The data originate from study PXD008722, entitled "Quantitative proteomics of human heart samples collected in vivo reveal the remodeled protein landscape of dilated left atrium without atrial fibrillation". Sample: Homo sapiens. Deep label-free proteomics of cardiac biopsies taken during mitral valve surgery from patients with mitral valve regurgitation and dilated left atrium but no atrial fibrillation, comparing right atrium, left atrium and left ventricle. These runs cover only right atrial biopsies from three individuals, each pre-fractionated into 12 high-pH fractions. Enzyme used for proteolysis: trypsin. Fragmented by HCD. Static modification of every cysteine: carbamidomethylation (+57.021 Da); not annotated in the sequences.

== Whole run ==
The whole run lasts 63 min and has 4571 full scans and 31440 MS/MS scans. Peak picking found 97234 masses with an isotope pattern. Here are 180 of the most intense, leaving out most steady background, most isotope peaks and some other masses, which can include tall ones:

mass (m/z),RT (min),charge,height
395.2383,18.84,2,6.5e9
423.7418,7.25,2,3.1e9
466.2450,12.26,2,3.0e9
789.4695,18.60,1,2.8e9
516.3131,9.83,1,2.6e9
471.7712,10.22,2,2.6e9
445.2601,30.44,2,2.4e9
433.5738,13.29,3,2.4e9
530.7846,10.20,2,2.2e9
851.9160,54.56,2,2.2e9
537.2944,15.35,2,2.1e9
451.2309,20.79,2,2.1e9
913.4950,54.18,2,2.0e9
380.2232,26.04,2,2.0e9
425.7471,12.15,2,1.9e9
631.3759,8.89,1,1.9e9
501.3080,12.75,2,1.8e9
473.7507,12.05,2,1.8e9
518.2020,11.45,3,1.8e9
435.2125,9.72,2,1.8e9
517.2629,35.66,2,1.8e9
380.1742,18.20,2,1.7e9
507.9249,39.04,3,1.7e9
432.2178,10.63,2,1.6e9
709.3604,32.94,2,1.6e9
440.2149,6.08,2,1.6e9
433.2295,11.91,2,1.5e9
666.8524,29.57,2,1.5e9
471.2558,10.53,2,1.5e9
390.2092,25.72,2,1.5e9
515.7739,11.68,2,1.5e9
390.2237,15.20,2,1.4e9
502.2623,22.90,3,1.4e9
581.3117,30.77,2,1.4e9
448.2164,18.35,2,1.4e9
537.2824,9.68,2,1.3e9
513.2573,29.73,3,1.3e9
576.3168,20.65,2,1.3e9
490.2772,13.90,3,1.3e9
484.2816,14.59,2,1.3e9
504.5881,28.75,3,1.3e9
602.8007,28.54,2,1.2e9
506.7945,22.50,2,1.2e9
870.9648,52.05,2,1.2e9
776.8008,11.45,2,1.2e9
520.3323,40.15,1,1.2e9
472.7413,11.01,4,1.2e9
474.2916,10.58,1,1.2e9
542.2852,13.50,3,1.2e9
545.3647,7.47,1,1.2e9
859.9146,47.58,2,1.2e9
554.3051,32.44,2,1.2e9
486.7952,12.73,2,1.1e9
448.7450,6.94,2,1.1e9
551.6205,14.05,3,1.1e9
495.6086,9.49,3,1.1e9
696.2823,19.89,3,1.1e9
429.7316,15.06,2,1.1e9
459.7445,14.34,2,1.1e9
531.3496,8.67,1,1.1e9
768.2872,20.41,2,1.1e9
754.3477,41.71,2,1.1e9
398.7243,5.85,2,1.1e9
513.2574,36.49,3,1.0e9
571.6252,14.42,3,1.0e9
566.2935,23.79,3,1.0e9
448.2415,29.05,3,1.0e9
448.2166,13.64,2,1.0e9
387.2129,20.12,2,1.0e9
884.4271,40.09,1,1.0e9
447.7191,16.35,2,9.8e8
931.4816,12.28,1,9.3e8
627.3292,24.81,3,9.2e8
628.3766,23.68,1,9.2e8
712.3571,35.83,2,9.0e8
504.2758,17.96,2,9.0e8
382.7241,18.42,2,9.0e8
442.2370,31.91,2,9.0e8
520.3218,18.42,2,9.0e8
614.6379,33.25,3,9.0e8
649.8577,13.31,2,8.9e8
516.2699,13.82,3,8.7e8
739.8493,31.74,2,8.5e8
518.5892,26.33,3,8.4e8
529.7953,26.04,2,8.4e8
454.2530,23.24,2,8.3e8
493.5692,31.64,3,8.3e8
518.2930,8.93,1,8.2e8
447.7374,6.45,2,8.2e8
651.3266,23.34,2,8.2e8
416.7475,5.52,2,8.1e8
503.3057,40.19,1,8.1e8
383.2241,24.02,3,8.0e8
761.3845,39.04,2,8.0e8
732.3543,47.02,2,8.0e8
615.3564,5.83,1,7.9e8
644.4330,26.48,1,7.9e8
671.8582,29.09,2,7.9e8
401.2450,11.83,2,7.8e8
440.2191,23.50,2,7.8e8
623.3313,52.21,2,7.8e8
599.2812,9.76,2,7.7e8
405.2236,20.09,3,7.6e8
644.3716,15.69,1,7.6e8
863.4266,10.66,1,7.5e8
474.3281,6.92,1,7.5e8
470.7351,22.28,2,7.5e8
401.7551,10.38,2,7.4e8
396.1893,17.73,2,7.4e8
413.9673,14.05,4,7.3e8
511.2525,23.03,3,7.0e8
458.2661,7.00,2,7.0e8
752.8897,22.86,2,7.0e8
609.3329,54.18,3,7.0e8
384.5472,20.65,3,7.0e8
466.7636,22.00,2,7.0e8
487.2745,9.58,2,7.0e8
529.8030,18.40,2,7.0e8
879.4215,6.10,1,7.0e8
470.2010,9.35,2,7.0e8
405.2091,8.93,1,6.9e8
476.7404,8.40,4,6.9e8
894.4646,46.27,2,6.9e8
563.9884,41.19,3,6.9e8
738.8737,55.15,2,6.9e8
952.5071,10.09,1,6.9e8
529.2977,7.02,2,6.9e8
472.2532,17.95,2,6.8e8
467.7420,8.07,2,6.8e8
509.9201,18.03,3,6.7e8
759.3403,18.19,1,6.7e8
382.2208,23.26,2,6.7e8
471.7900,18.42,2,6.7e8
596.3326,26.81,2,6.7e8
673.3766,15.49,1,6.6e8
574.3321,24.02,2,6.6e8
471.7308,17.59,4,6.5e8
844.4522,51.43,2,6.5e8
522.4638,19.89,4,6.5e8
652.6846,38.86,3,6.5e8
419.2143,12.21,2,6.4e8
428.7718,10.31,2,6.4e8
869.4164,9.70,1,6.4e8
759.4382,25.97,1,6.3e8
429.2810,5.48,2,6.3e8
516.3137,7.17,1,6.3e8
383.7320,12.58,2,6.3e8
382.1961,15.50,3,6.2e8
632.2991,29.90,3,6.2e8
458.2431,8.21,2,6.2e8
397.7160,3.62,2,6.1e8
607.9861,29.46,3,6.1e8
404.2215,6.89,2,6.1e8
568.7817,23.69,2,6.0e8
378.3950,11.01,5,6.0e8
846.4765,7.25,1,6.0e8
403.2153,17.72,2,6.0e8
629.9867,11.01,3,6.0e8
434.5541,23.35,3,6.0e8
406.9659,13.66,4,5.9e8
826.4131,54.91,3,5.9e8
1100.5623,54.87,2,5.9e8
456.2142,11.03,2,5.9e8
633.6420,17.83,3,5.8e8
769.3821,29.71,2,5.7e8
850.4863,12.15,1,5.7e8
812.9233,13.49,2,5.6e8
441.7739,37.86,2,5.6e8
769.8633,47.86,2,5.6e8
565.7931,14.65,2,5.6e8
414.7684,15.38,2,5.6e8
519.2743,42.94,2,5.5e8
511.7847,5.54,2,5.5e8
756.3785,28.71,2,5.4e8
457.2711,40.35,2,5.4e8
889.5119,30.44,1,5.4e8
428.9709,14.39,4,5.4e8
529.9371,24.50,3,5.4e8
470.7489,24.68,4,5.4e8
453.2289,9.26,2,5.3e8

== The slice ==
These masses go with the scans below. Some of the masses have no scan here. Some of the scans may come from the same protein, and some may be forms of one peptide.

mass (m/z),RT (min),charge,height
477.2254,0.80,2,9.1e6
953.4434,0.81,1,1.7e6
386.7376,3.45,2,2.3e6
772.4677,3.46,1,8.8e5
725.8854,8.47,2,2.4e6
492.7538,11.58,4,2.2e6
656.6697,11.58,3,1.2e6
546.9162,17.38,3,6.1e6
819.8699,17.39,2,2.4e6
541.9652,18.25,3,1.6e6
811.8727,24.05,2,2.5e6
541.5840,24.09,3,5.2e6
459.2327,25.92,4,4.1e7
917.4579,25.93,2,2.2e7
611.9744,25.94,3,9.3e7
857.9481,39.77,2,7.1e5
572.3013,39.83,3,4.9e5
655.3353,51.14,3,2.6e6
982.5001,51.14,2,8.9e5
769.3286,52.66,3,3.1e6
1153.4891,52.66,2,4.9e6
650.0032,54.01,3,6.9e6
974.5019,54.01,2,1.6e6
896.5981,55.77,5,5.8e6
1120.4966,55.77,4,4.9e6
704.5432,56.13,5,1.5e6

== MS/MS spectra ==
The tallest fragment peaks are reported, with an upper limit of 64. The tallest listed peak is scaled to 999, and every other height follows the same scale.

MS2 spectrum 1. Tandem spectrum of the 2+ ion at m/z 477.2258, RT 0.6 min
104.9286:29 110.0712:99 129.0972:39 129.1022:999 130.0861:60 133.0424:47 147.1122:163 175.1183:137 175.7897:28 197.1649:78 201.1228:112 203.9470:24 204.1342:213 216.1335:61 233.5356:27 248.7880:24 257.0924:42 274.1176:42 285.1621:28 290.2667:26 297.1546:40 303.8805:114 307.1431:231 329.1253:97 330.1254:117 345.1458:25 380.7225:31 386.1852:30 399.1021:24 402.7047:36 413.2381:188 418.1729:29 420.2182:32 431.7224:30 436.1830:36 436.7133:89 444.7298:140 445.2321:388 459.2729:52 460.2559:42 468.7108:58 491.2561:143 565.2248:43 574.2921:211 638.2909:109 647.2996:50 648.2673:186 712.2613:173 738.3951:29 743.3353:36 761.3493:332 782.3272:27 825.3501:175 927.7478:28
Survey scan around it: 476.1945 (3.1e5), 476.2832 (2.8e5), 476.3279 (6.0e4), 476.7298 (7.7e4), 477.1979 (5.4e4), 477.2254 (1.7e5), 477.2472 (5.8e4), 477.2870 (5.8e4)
Ions assigned: y1 (147.1122) | y2 (307.1431) | y3 (436.1830) | y4 (565.2248) | y5 (712.2613) | y6 (825.3501) | b5 (647.2996) | y1-H2O (129.1022) | y1-NH3 (130.0861) | y3-H2O (418.1729) | y4-H2O(2+) (274.1176) | y5-CH4SO (648.2673) | y6-CH4SO (761.3493) | b6-CH4SO (743.3353) | prec-NH3(2+) (468.7108) | imm(C(cam)) (133.0424)
Top hit: KLM(ox)EECK - firm
From: Vesicle-associated membrane protein-associated protein A (VAPA, Q9P0L0)

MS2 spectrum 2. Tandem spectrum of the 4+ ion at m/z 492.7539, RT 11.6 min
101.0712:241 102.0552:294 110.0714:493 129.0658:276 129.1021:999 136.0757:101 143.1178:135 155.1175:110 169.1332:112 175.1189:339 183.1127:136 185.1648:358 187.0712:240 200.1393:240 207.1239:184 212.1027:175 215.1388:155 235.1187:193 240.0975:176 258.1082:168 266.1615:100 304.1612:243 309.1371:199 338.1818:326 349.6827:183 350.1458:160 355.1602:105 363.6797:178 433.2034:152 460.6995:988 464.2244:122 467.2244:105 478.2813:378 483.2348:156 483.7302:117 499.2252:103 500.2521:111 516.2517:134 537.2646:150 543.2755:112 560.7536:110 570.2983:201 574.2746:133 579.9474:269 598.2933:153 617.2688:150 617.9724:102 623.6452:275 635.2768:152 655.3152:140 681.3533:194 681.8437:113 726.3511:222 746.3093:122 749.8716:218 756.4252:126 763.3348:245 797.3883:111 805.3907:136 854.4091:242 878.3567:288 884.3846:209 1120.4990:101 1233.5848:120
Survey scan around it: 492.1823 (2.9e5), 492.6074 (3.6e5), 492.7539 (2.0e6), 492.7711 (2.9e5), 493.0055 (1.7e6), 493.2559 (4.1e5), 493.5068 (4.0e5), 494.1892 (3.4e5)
Ions assigned: y1 (175.1189) | y2 (304.1612) | y3 (433.2034) | y4 (635.2768) | y5 (763.3348) | y6 (878.3567) | y8 (1120.4990) | y8(2+) (560.7536) | y9 (1233.5848) | y11(2+) (749.8716) | y11(3+) (500.2521) | y14(3+) (623.6452) | y4-H2O (617.2688) | y4-H2O(2+) (309.1371) | y5-NH3 (746.3093) | y12-NH3(2+) (805.3907) | a2 (185.1648) | imm(Q) (101.0712) | imm(E) (102.0552) | imm(H) (110.0714)
Top hit: VLEQHKLNKDQW(ox)EER - good
From: Moesin (MSN, P26038)

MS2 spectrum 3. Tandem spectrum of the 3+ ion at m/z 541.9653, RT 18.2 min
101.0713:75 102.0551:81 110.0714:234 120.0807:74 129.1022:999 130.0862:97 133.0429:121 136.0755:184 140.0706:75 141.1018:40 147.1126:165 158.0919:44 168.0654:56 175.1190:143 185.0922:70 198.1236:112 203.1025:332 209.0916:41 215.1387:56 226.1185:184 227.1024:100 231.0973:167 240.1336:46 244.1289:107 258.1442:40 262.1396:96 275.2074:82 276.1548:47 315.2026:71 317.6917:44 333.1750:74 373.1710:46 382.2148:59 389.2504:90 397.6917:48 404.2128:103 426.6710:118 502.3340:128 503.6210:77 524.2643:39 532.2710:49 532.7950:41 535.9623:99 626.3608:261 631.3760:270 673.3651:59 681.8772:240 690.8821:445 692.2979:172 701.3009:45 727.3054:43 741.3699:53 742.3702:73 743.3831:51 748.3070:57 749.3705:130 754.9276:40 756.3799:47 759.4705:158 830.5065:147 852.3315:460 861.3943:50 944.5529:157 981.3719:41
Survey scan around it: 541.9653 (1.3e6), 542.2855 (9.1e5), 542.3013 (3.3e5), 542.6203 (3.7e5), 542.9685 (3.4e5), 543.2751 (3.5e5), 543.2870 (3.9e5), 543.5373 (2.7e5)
Ions assigned: y1 (175.1190) | y3 (389.2504) | y4 (502.3340) | y5 (631.3760) | y6 (759.4705) | y7 (830.5065) | y8 (944.5529) | y11(2+) (626.3608) | y12(2+) (690.8821) | y13(2+) (754.9276) | y13(3+) (503.6210) | b2 (244.1289) | b3 (373.1710) | b7(2+) (397.6917) | y1-NH3 (158.0919) | y9-NH3(2+) (532.7950) | y12-H2O(2+) (681.8772) | b2-H2O (226.1185) | b2-NH3 (227.1024) | prec-H2O(3+) (535.9623) | imm(E) (102.0551) | imm(H) (110.0714)
Top hit: N(deam)KEGLHNAKEILTR - firm
From: Hexokinase-1 (HK1, P19367)

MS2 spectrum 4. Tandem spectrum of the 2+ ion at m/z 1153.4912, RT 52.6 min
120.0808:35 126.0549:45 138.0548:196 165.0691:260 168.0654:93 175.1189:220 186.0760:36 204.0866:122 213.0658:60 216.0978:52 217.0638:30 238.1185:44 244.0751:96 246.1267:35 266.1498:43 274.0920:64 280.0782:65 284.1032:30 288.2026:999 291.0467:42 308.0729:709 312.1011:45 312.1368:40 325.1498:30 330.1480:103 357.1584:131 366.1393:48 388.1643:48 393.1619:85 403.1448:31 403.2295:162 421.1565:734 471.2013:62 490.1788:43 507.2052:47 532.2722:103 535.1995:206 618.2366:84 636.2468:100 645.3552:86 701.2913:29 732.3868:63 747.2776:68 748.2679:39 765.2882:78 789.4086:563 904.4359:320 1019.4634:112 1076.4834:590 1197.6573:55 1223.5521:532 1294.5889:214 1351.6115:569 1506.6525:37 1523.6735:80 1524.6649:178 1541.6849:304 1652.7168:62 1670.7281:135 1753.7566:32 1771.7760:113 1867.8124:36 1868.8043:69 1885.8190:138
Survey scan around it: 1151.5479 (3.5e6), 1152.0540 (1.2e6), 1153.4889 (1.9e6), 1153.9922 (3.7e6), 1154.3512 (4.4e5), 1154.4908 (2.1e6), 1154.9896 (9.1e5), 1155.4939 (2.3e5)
Ions assigned: y1 (175.1189) | y2 (288.2026) | y3 (403.2295) | y4 (532.2722) | y5 (645.3552) | y6 (732.3868) | y7 (789.4086) | y8 (904.4359) | y9 (1019.4634) | y10 (1076.4834) | y11 (1223.5521) | y12 (1294.5889) | y13 (1351.6115) | y14 (1541.6849) | y15 (1670.7281) | y16 (1771.7760) | y17 (1885.8190) | b2 (308.0729) | b3 (421.1565) | b4 (535.1995) | b5 (636.2468) | b6 (765.2882) | y14-H2O (1523.6735) | y14-NH3 (1524.6649) | y15-H2O (1652.7168) | y16-H2O (1753.7566) | y17-H2O (1867.8124) | y17-NH3 (1868.8043) | b2-CH4SO (244.0751) | b3-CH4SO (357.1584) | b3-H2O (403.1448) | b4-CH4SO (471.2013) | b5-H2O (618.2366) | b6-CH4SO (701.2913) | b6-H2O (747.2776) | b6-NH3 (748.2679) | a2 (280.0782) | a3 (393.1619) | a4 (507.2052) | int. NT (216.0978) | int. CIN (388.1643) | imm(F) (120.0808)
Top hit: M(ox)CINTEW(kyn)GAFGDDGSLEDIR - good
From: Hexokinase-1 (HK1, P19367)

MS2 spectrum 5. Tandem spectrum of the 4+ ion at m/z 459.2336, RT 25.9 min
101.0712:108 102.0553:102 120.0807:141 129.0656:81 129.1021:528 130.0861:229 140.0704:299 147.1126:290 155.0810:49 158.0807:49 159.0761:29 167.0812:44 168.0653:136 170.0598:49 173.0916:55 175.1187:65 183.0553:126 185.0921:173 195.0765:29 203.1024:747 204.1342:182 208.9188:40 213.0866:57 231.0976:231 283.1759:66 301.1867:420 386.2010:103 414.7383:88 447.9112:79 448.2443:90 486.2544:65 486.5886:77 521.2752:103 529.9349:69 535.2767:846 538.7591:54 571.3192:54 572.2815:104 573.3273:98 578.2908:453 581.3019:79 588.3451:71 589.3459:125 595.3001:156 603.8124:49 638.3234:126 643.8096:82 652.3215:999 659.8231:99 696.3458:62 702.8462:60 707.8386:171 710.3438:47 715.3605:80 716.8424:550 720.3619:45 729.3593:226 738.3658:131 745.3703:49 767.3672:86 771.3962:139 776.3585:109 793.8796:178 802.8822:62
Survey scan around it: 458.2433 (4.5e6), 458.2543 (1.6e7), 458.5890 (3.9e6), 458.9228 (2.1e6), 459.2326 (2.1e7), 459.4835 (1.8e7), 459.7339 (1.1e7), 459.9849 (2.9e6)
Ions assigned: y1 (147.1126) | y2 (204.1342) | y3 (301.1867) | y8(2+) (414.7383) | y12(3+) (447.9112) | y13(3+) (486.2544) | y14(3+) (535.2767) | y15(3+) (578.2908) | b2 (231.0976) | b12(2+) (710.3438) | b13(2+) (767.3672) | y1-H2O (129.1021) | y1-NH3 (130.0861) | y3-H2O (283.1759) | y13-NH3(2+) (720.3619) | b2-H2O (213.0866) | a2 (203.1024) | imm(E) (102.0553) | imm(F) (120.0807) | y12(3+) M+1 (448.2443) | y13(3+) M+1 (486.5886)
Top hit: TEFDREIDRGSLNPGK - firm
From: Hexokinase-1 (HK1, P19367)

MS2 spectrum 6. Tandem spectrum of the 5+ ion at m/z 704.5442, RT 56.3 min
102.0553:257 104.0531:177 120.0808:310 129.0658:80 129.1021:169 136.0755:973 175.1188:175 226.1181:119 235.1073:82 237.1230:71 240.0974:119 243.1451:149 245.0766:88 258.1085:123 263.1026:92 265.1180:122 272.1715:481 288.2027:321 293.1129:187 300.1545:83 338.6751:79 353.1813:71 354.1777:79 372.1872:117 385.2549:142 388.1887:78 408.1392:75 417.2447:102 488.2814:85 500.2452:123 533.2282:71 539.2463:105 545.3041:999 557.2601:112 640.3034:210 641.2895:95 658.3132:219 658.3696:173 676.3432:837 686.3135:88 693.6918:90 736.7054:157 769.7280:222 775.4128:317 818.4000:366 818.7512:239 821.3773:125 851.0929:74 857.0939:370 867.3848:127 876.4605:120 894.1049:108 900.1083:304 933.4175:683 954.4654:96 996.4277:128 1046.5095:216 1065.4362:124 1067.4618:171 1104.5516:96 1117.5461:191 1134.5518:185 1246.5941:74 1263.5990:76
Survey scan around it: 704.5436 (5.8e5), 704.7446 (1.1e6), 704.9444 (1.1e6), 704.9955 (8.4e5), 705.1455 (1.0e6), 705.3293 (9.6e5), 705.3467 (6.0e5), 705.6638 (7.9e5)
Ions assigned: no assignments
Top hit: unassigned
Some peaks fit a peptide that may have been co-isolated: EQLGEFYEALDCLCIPR/3 at m/z 705.00, with y1 (175.1188) | b2 (258.1085) | y2 (272.1715) | y3 (385.2549) | b5 (557.2601) | y5 (658.3696) | y6 (818.4000) | b7 (867.3848) | b8 (996.4277) | y8 (1046.5095) | b9 (1067.4618) | y9 (1117.5461) | y10 (1246.5941)

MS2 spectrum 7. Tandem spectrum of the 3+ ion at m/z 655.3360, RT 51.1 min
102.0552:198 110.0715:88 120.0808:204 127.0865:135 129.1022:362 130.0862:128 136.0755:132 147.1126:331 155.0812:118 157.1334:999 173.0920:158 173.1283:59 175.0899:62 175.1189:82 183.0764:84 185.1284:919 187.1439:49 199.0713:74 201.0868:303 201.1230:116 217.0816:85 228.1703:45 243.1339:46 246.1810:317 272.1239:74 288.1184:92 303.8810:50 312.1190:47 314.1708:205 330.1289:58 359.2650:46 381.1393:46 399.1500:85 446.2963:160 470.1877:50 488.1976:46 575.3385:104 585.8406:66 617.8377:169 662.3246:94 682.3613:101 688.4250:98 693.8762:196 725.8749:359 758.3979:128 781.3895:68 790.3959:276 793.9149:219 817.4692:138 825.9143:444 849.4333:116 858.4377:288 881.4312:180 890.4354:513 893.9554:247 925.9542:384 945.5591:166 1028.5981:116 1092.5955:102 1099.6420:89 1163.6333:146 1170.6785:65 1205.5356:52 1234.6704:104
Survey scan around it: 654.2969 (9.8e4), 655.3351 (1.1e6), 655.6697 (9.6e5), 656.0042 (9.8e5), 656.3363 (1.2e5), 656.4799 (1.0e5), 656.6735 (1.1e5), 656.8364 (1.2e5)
Ions assigned: y1 (147.1126) | y2 (246.1810) | y3 (359.2650) | y4 (446.2963) | y5 (575.3385) | y6 (688.4250) | y7 (817.4692) | y8 (945.5591) | y9 (1092.5955) | y10 (1163.6333) | y11 (1234.6704) | y11(2+) (617.8377) | y12(2+) (682.3613) | y13(2+) (725.8749) | y14(2+) (790.3959) | y15(2+) (825.9143) | y16(2+) (890.4354) | y17(2+) (925.9542) | b2 (185.1284) | b3 (314.1708) | y1-H2O (129.1022) | y1-NH3 (130.0862) | y2-H2O (228.1703) | y9-CH4SO (1028.5981) | y11-CH4SO (1170.6785) | y11-CH4SO(2+) (585.8406) | y13-CH4SO(2+) (693.8762) | y14-CH4SO(2+) (758.3979) | y14-H2O(2+) (781.3895) | y15-CH4SO(2+) (793.9149) | y16-CH4SO(2+) (858.4377) | y16-H2O(2+) (881.4312) | y17-CH4SO(2+) (893.9554) | a2 (157.1334) | int. AE-CO (173.0920) | int. SI-CO (173.1283) | int. AE-H2O (183.0764) | int. ES-H2O (199.0713) | int. AE (201.0868) | int. SI (201.1230) | int. ES (217.0816) | int. EI (243.1339) | int. AEA (272.1239) | int. AES (288.1184) | int. EAE-H2O (312.1190) | int. EAE (330.1289) | imm(E) (102.0552)
Top hit: LAEAESEAAM(ox)KEIESIVK - firm
From: Iron-sulfur cluster co-chaperone protein HscB (HSCB, Q8IWL3)

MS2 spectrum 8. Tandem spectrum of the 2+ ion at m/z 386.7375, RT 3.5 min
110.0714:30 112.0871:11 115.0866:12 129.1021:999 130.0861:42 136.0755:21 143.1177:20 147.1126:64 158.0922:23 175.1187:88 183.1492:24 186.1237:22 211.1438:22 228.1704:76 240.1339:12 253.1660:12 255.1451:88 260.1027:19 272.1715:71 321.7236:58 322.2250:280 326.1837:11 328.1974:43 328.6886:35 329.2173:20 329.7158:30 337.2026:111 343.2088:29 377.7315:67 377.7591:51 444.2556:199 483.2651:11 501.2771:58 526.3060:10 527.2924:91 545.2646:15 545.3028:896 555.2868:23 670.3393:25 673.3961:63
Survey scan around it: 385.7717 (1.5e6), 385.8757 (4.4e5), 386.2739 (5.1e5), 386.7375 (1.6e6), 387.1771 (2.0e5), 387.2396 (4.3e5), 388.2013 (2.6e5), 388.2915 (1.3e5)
Ions assigned: y1 (175.1187) | y2 (272.1715) | y3 (343.2088) | y4 (444.2556) | y5 (545.3028) | y6 (673.3961) | y6(2+) (337.2026) | b2 (228.1704) | b3 (329.2173) | y1-NH3 (158.0922) | y2-NH3 (255.1451) | y3-NH3 (326.1837) | y5-H2O (527.2924) | y6-H2O(2+) (328.1974) | y6-NH3(2+) (328.6886) | b2-NH3 (211.1438) | prec-H2O(2+) (377.7315) | imm(R-NH3) (112.0871)
Top hit: VKTTAPR - firm
From: Vesicle-associated membrane protein-associated protein A (VAPA, Q9P0L0) (or a close relative)

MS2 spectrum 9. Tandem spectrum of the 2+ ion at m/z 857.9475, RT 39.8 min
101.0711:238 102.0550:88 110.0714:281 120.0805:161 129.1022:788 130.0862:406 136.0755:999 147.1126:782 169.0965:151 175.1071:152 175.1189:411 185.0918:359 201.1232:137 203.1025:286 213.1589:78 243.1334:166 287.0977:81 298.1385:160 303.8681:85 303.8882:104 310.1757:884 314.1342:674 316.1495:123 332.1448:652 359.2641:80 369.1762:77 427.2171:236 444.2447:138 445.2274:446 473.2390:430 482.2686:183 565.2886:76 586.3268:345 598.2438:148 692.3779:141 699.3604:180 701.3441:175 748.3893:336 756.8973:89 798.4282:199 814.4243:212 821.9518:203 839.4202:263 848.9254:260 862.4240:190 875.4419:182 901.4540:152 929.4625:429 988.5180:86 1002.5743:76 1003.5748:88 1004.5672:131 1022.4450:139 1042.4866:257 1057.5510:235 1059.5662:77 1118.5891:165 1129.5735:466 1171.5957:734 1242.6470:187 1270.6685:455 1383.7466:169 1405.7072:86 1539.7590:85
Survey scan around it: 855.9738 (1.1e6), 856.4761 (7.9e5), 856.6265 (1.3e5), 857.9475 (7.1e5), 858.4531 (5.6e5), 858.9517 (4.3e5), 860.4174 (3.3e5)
Ions assigned: y1 (147.1126) | y2 (310.1757) | y3 (473.2390) | y4 (586.3268) | y5 (701.3441) | y6 (814.4243) | y7 (929.4625) | y8 (1057.5510) | y9 (1171.5957) | y10 (1270.6685) | y11 (1383.7466) | y11(2+) (692.3779) | y12(2+) (756.8973) | b2 (203.1025) | b3 (332.1448) | b4 (445.2274) | b8 (901.4540) | b10 (1129.5735) | b10(2+) (565.2886) | b11 (1242.6470) | b12 (1405.7072) | y1-H2O (129.1022) | y1-NH3 (130.0862) | y12-NH3(2+) (748.3893) | y13-H2O(2+) (798.4282) | b2-H2O (185.0918) | b3-H2O (314.1342) | b4-H2O (427.2171) | a2 (175.1071) | int. LV (213.1589) | int. EL (243.1334) | imm(E) (102.0550) | imm(Y) (136.0755)
Top hit: TTELVNKDLDIYYK - firm
From: DNA repair protein RAD50 (RAD50, Q92878)

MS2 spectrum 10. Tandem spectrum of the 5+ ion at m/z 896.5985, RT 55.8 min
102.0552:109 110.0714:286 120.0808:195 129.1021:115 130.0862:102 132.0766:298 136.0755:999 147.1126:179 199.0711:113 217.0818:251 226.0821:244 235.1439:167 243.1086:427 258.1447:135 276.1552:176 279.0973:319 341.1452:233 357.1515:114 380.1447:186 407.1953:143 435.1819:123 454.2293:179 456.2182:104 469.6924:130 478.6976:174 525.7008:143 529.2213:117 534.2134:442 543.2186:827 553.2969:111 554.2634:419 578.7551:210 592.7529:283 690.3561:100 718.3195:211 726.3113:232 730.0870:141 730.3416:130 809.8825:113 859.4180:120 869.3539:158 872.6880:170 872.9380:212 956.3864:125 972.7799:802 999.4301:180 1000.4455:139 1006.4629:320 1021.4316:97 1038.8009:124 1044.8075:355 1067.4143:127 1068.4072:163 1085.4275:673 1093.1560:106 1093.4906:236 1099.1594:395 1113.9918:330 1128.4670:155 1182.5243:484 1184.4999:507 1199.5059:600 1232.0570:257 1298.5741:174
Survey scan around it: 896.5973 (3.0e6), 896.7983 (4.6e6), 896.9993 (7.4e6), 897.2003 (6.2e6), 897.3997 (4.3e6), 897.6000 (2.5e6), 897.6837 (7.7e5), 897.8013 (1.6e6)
Ions assigned: y1 (147.1126) | y2 (276.1552) | y3 (407.1953) | y4 (554.2634) | y6 (726.3113) | y8 (999.4301) | y9 (1128.4670) | y10 (1199.5059) | y11 (1298.5741) | y12(2+) (718.3195) | y20(2+) (1113.9918) | y21(2+) (1182.5243) | y22(2+) (1232.0570) | y26(3+) (972.7799) | y27(3+) (1006.4629) | y28(3+) (1044.8075) | y29(3+) (1099.1594) | b2 (243.1086) | b3 (357.1515) | b4 (456.2182) | b7 (869.3539) | b7(2+) (435.1819) | b8 (956.3864) | b8(2+) (478.6976) | b9 (1085.4275) | b9(2+) (543.2186) | b10 (1184.4999) | b10(2+) (592.7529) | y1-H2O (129.1021) | y1-NH3 (130.0862) | y2-H2O (258.1447) | b2-NH3 (226.0821) | b8-H2O(2+) (469.6924) | b9-CH4SO (1021.4316) | b9-H2O (1067.4143) | b9-NH3 (1068.4072) | b9-H2O(2+) (534.2134) | int. ES-H2O (199.0711) | int. ES (217.0818) | int. YD (279.0973) | int. PEN (341.1452) | int. YDT (380.1447) | int. PENI (454.2293) | int. PENIV (553.2969) | int. PENIVH (690.3561) | imm(E) (102.0552) | imm(H) (110.0714) | imm(F) (120.0808) | imm(Y) (136.0755)
Top hit: NQNVHM(ox)ESEVYDTPENIVHGSGSQLFDHVAECLGDFMEK - firm
From: Hexokinase-1 (HK1, P19367)

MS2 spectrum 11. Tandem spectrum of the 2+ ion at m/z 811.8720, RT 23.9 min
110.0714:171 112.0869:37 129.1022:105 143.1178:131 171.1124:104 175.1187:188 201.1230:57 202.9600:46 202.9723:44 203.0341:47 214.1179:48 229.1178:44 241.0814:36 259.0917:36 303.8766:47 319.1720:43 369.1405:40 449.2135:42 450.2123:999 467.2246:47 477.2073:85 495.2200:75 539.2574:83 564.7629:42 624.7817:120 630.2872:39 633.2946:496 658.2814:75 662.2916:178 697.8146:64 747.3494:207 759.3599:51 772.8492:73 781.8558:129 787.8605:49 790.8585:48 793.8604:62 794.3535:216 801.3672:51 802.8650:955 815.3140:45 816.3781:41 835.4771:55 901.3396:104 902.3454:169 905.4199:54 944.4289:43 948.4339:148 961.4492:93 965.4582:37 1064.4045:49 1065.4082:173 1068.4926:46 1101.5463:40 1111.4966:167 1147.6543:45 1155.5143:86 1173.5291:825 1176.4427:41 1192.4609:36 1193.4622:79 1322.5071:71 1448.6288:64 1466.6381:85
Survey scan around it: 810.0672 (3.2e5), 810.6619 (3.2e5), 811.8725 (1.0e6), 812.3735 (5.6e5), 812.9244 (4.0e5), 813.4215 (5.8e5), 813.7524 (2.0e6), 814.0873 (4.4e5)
Ions assigned: y1 (175.1187) | y3 (319.1720) | y4 (450.2123) | y6 (662.2916) | y8 (965.4582) | y9(2+) (564.7629) | y10(2+) (633.2946) | y11(2+) (697.8146) | y12(2+) (747.3494) | b2 (229.1178) | b4 (495.2200) | b5 (658.2814) | b7 (961.4492) | b9 (1173.5291) | b12 (1448.6288) | y7-NH3 (801.3672) | y8-NH3 (948.4339) | y9-NH3 (1111.4966) | y10-NH3(2+) (624.7817) | b4-H2O (477.2073) | b7-NH3 (944.4289) | b9-H2O (1155.5143) | a2 (201.1230) | a4 (467.2246) | a5 (630.2872) | prec-H2O(2+) (802.8650) | imm(H) (110.0714) | imm(R-NH3) (112.0869)
Top hit: EVEHYFRPDMGSR - firm
From: Collagen alpha-6(VI) chain (COL6A6, A6NMZ7)

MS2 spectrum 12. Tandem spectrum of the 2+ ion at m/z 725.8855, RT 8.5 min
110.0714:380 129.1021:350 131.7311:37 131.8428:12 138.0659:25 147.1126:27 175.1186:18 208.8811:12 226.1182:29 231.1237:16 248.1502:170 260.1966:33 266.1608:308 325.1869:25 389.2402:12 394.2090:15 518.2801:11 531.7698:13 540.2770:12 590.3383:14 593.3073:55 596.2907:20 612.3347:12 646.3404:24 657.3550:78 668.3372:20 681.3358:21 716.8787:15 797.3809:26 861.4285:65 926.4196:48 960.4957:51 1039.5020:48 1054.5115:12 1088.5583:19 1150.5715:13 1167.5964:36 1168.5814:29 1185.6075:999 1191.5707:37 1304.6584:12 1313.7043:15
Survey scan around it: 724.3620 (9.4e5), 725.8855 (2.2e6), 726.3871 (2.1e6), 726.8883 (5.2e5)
Ions assigned: y1 (147.1126) | y2 (260.1966) | y3 (389.2402) | y4 (518.2801) | y5 (646.3404) | y7 (861.4285) | y8 (960.4957) | y9 (1088.5583) | y10 (1185.6075) | y10(2+) (593.3073) | y11 (1313.7043) | y11(2+) (657.3550) | b2 (266.1608) | b5 (590.3383) | b9(2+) (531.7698) | b10 (1191.5707) | b10(2+) (596.2907) | b11 (1304.6584) | y1-H2O (129.1021) | y10-H2O (1167.5964) | y10-NH3 (1168.5814) | b2-H2O (248.1502) | b7-H2O(2+) (394.2090) | prec-H2O(2+) (716.8787) | int. PQ (226.1182) | int. PQV (325.1869) | int. PQVSQ (540.2770) | int. PQVSQQ (668.3372) | imm(H) (110.0714)
Top hit: HKPQVSQQEELK - firm
From: Ubiquinol-cytochrome c reductase complex assembly factor 6 (UQCC6, Q69YU5)

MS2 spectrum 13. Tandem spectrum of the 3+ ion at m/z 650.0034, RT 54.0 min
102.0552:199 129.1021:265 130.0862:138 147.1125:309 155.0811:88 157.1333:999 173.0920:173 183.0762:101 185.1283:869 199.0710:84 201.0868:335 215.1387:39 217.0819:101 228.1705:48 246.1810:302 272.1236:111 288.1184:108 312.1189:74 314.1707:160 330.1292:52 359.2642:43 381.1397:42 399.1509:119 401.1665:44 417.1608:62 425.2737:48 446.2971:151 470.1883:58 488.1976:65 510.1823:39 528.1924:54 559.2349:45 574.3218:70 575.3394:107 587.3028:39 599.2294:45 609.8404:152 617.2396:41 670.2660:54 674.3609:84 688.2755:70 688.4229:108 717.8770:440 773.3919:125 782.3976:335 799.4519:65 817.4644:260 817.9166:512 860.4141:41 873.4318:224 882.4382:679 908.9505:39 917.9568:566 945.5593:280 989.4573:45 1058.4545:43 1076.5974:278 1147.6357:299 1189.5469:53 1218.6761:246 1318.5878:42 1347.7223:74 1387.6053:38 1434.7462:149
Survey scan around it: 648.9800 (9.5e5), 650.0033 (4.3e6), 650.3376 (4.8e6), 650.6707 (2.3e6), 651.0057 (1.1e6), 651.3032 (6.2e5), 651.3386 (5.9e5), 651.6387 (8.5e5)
Relative to scan 7, the neutral mass is about 16.00 Da lighter. Shared peaks include scan 7's y1, y2, y3, y4, y5, y6, y7 and y8. Moved by the same mass, divided by the ion's charge: that scan's y9 to 1076.5974, y10 to 1147.6357, y11 to 1218.6761, y11(2+) to 609.8404, y12(2+) to 674.3609.
Ions assigned: y1 (147.1125) | y2 (246.1810) | y3 (359.2642) | y4 (446.2971) | y5 (575.3394) | y6 (688.4229) | y7 (817.4644) | y8 (945.5593) | y9 (1076.5974) | y10 (1147.6357) | y10(2+) (574.3218) | y11 (1218.6761) | y11(2+) (609.8404) | y12 (1347.7223) | y12(2+) (674.3609) | y13 (1434.7462) | y13(2+) (717.8770) | y14(2+) (782.3976) | y15(2+) (817.9166) | y16(2+) (882.4382) | y17(2+) (917.9568) | b2 (185.1283) | b3 (314.1707) | y1-H2O (129.1021) | y1-NH3 (130.0862) | y2-H2O (228.1705) | y4-NH3(2+) (215.1387) | y7-H2O (799.4519) | y14-H2O(2+) (773.3919) | y16-H2O(2+) (873.4318) | y17-H2O(2+) (908.9505) | a2 (157.1333) | int. AE-CO (173.0920) | int. AE-H2O (183.0762) | int. ES-H2O (199.0710) | int. AE (201.0868) | int. ES (217.0819) | int. AEA (272.1236) | int. AES (288.1184) | int. EAE-H2O (312.1189) | int. EAE (330.1292) | int. AEAE (401.1665) | int. EAES (417.1608) | imm(E) (102.0552)
Top hit: LAEAESEAAMKEIESIVK - firm
From: Iron-sulfur cluster co-chaperone protein HscB (HSCB, Q8IWL3)

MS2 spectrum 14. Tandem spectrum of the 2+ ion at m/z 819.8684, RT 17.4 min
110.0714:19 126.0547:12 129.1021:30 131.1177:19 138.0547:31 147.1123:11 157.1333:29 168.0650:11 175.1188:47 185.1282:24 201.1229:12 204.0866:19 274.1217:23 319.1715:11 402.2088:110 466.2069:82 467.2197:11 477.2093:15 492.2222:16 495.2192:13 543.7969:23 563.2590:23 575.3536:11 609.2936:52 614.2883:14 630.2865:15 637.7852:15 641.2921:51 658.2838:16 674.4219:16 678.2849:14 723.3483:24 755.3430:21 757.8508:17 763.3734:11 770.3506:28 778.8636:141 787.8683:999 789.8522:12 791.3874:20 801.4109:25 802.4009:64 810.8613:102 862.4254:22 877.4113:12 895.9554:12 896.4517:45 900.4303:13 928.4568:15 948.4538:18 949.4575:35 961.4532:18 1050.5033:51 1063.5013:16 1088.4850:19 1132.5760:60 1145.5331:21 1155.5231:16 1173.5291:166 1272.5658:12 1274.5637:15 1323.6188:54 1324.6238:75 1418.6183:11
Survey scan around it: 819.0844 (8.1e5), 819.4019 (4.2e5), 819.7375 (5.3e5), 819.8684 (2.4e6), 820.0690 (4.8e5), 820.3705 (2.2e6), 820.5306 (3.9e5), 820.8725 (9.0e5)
Relative to scan 11, the neutral mass is about 15.99 Da heavier. The peaks in common include that scan's b4, b5, b7, b9, y1 and y3. Moved by the same mass, divided by the ion's charge: that scan's y4 to 466.2069, y6 to 678.2849, y10(2+) to 641.2921, y12(2+) to 755.3430.
Ions assigned: y1 (175.1188) | y3 (319.1715) | y4 (466.2069) | y6 (678.2849) | y10(2+) (641.2921) | y12(2+) (755.3430) | b4 (495.2192) | b5 (658.2838) | b7 (961.4532) | b9 (1173.5291) | y4-CH4SO (402.2088) | y6-CH4SO (614.2883) | y10-CH4SO(2+) (609.2936) | y12-CH4SO(2+) (723.3483) | b4-H2O (477.2093) | b9-H2O (1155.5231) | a2 (201.1229) | a5 (630.2865) | a9 (1145.5331) | prec-CH4SO(2+) (787.8683) | prec-H2O(2+) (810.8613) | imm(H) (110.0714)
Top hit: EVEHYFRPDM(ox)GSR - firm
From: Collagen alpha-6(VI) chain (COL6A6, A6NMZ7)

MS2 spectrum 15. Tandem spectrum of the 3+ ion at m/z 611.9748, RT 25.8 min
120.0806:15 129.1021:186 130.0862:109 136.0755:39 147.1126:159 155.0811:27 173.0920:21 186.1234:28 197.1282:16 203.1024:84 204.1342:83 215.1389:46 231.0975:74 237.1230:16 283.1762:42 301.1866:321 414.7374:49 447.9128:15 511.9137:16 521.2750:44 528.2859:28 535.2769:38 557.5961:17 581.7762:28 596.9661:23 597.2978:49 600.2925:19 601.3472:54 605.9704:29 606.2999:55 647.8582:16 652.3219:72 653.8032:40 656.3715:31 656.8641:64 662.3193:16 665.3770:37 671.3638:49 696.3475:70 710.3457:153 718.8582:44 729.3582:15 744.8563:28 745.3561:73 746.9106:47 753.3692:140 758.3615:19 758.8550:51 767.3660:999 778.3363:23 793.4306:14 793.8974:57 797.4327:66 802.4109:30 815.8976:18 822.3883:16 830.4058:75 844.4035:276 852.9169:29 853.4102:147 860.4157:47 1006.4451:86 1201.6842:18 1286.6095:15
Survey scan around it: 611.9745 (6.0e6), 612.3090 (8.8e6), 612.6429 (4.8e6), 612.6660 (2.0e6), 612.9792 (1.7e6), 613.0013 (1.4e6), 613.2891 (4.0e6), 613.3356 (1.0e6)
The same neutral mass as scan 5, at another charge and at about the same time. Recurring here: scan 5's b2, b12(2+), b13(2+), y1, y2, y3, y8(2+) and y14(3+).
Ions assigned: y1 (147.1126) | y2 (204.1342) | y3 (301.1866) | y8(2+) (414.7374) | y12(2+) (671.3638) | y14(2+) (802.4109) | y14(3+) (535.2769) | b2 (231.0975) | b6 (778.3363) | b8 (1006.4451) | b9(2+) (581.7762) | b11(2+) (653.8032) | b12(2+) (710.3457) | b13(2+) (767.3660) | b14(2+) (815.8976) | b15(2+) (844.4035) | y1-H2O (129.1021) | y1-NH3 (130.0862) | y2-H2O (186.1234) | y3-H2O (283.1762) | y14-NH3(2+) (793.8974) | b13-H2O(2+) (758.3615) | b13-NH3(2+) (758.8550) | a2 (203.1024) | prec-H2O(3+) (605.9704) | prec-NH3(3+) (606.2999) | int. PG (155.0811) | imm(F) (120.0806)
Top hit: TEFDREIDRGSLNPGK - firm
From: Hexokinase-1 (HK1, P19367)

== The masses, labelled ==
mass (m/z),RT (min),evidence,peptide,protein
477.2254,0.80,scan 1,KLM(ox)EECK,VAPA
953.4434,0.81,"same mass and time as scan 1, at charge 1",KLM(ox)EECK,VAPA
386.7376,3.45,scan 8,VKTTAPR,VAPA (or a close relative)
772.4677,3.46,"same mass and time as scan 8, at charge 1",VKTTAPR,VAPA (or a close relative)
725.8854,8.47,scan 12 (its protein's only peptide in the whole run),HKPQVSQQEELK,UQCC6 (rests on one peptide)
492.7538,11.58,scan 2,VLEQHKLNKDQW(ox)EER,MSN
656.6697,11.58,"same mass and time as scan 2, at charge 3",VLEQHKLNKDQW(ox)EER,MSN
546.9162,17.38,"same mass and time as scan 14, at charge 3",EVEHYFRPDM(ox)GSR,COL6A6
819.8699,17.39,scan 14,EVEHYFRPDM(ox)GSR,COL6A6
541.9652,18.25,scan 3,N(deam)KEGLHNAKEILTR,HK1
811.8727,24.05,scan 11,EVEHYFRPDMGSR,COL6A6
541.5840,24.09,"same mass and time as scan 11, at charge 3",EVEHYFRPDMGSR,COL6A6
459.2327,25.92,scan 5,TEFDREIDRGSLNPGK,HK1
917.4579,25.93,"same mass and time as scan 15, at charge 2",TEFDREIDRGSLNPGK,HK1
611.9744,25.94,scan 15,TEFDREIDRGSLNPGK,HK1
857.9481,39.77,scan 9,TTELVNKDLDIYYK,RAD50
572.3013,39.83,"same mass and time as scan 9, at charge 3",TTELVNKDLDIYYK,RAD50
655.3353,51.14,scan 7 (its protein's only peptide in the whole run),LAEAESEAAM(ox)KEIESIVK,HSCB (rests on one peptide)
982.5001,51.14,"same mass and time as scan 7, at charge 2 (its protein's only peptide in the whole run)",LAEAESEAAM(ox)KEIESIVK,HSCB (rests on one peptide)
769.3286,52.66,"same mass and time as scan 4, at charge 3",M(ox)CINTEW(kyn)GAFGDDGSLEDIR,HK1
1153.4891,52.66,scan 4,M(ox)CINTEW(kyn)GAFGDDGSLEDIR,HK1
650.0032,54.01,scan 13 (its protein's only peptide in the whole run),LAEAESEAAMKEIESIVK,HSCB (rests on one peptide)
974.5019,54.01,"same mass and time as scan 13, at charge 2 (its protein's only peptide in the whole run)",LAEAESEAAMKEIESIVK,HSCB (rests on one peptide)
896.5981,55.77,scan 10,NQNVHM(ox)ESEVYDTPENIVHGSGSQLFDHVAECLGDFMEK,HK1
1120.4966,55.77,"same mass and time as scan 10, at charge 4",NQNVHM(ox)ESEVYDTPENIVHGSGSQLFDHVAECLGDFMEK,HK1
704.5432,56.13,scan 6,unknown,-

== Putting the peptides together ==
- Scans 1 and 8: 2 peptides of Vesicle-associated membrane protein-associated protein A (VAPA, Q9P0L0). These scans cover residues 51-57 and 174-180 of its 249 residues. 1 of the peptides could also come from a close relative.
- Scans 3, 4, 5, 10 and 15: 4 peptides of Hexokinase-1 (HK1, P19367). These scans cover residues 102-140, 255-290 and 345-358 of its 917 residues.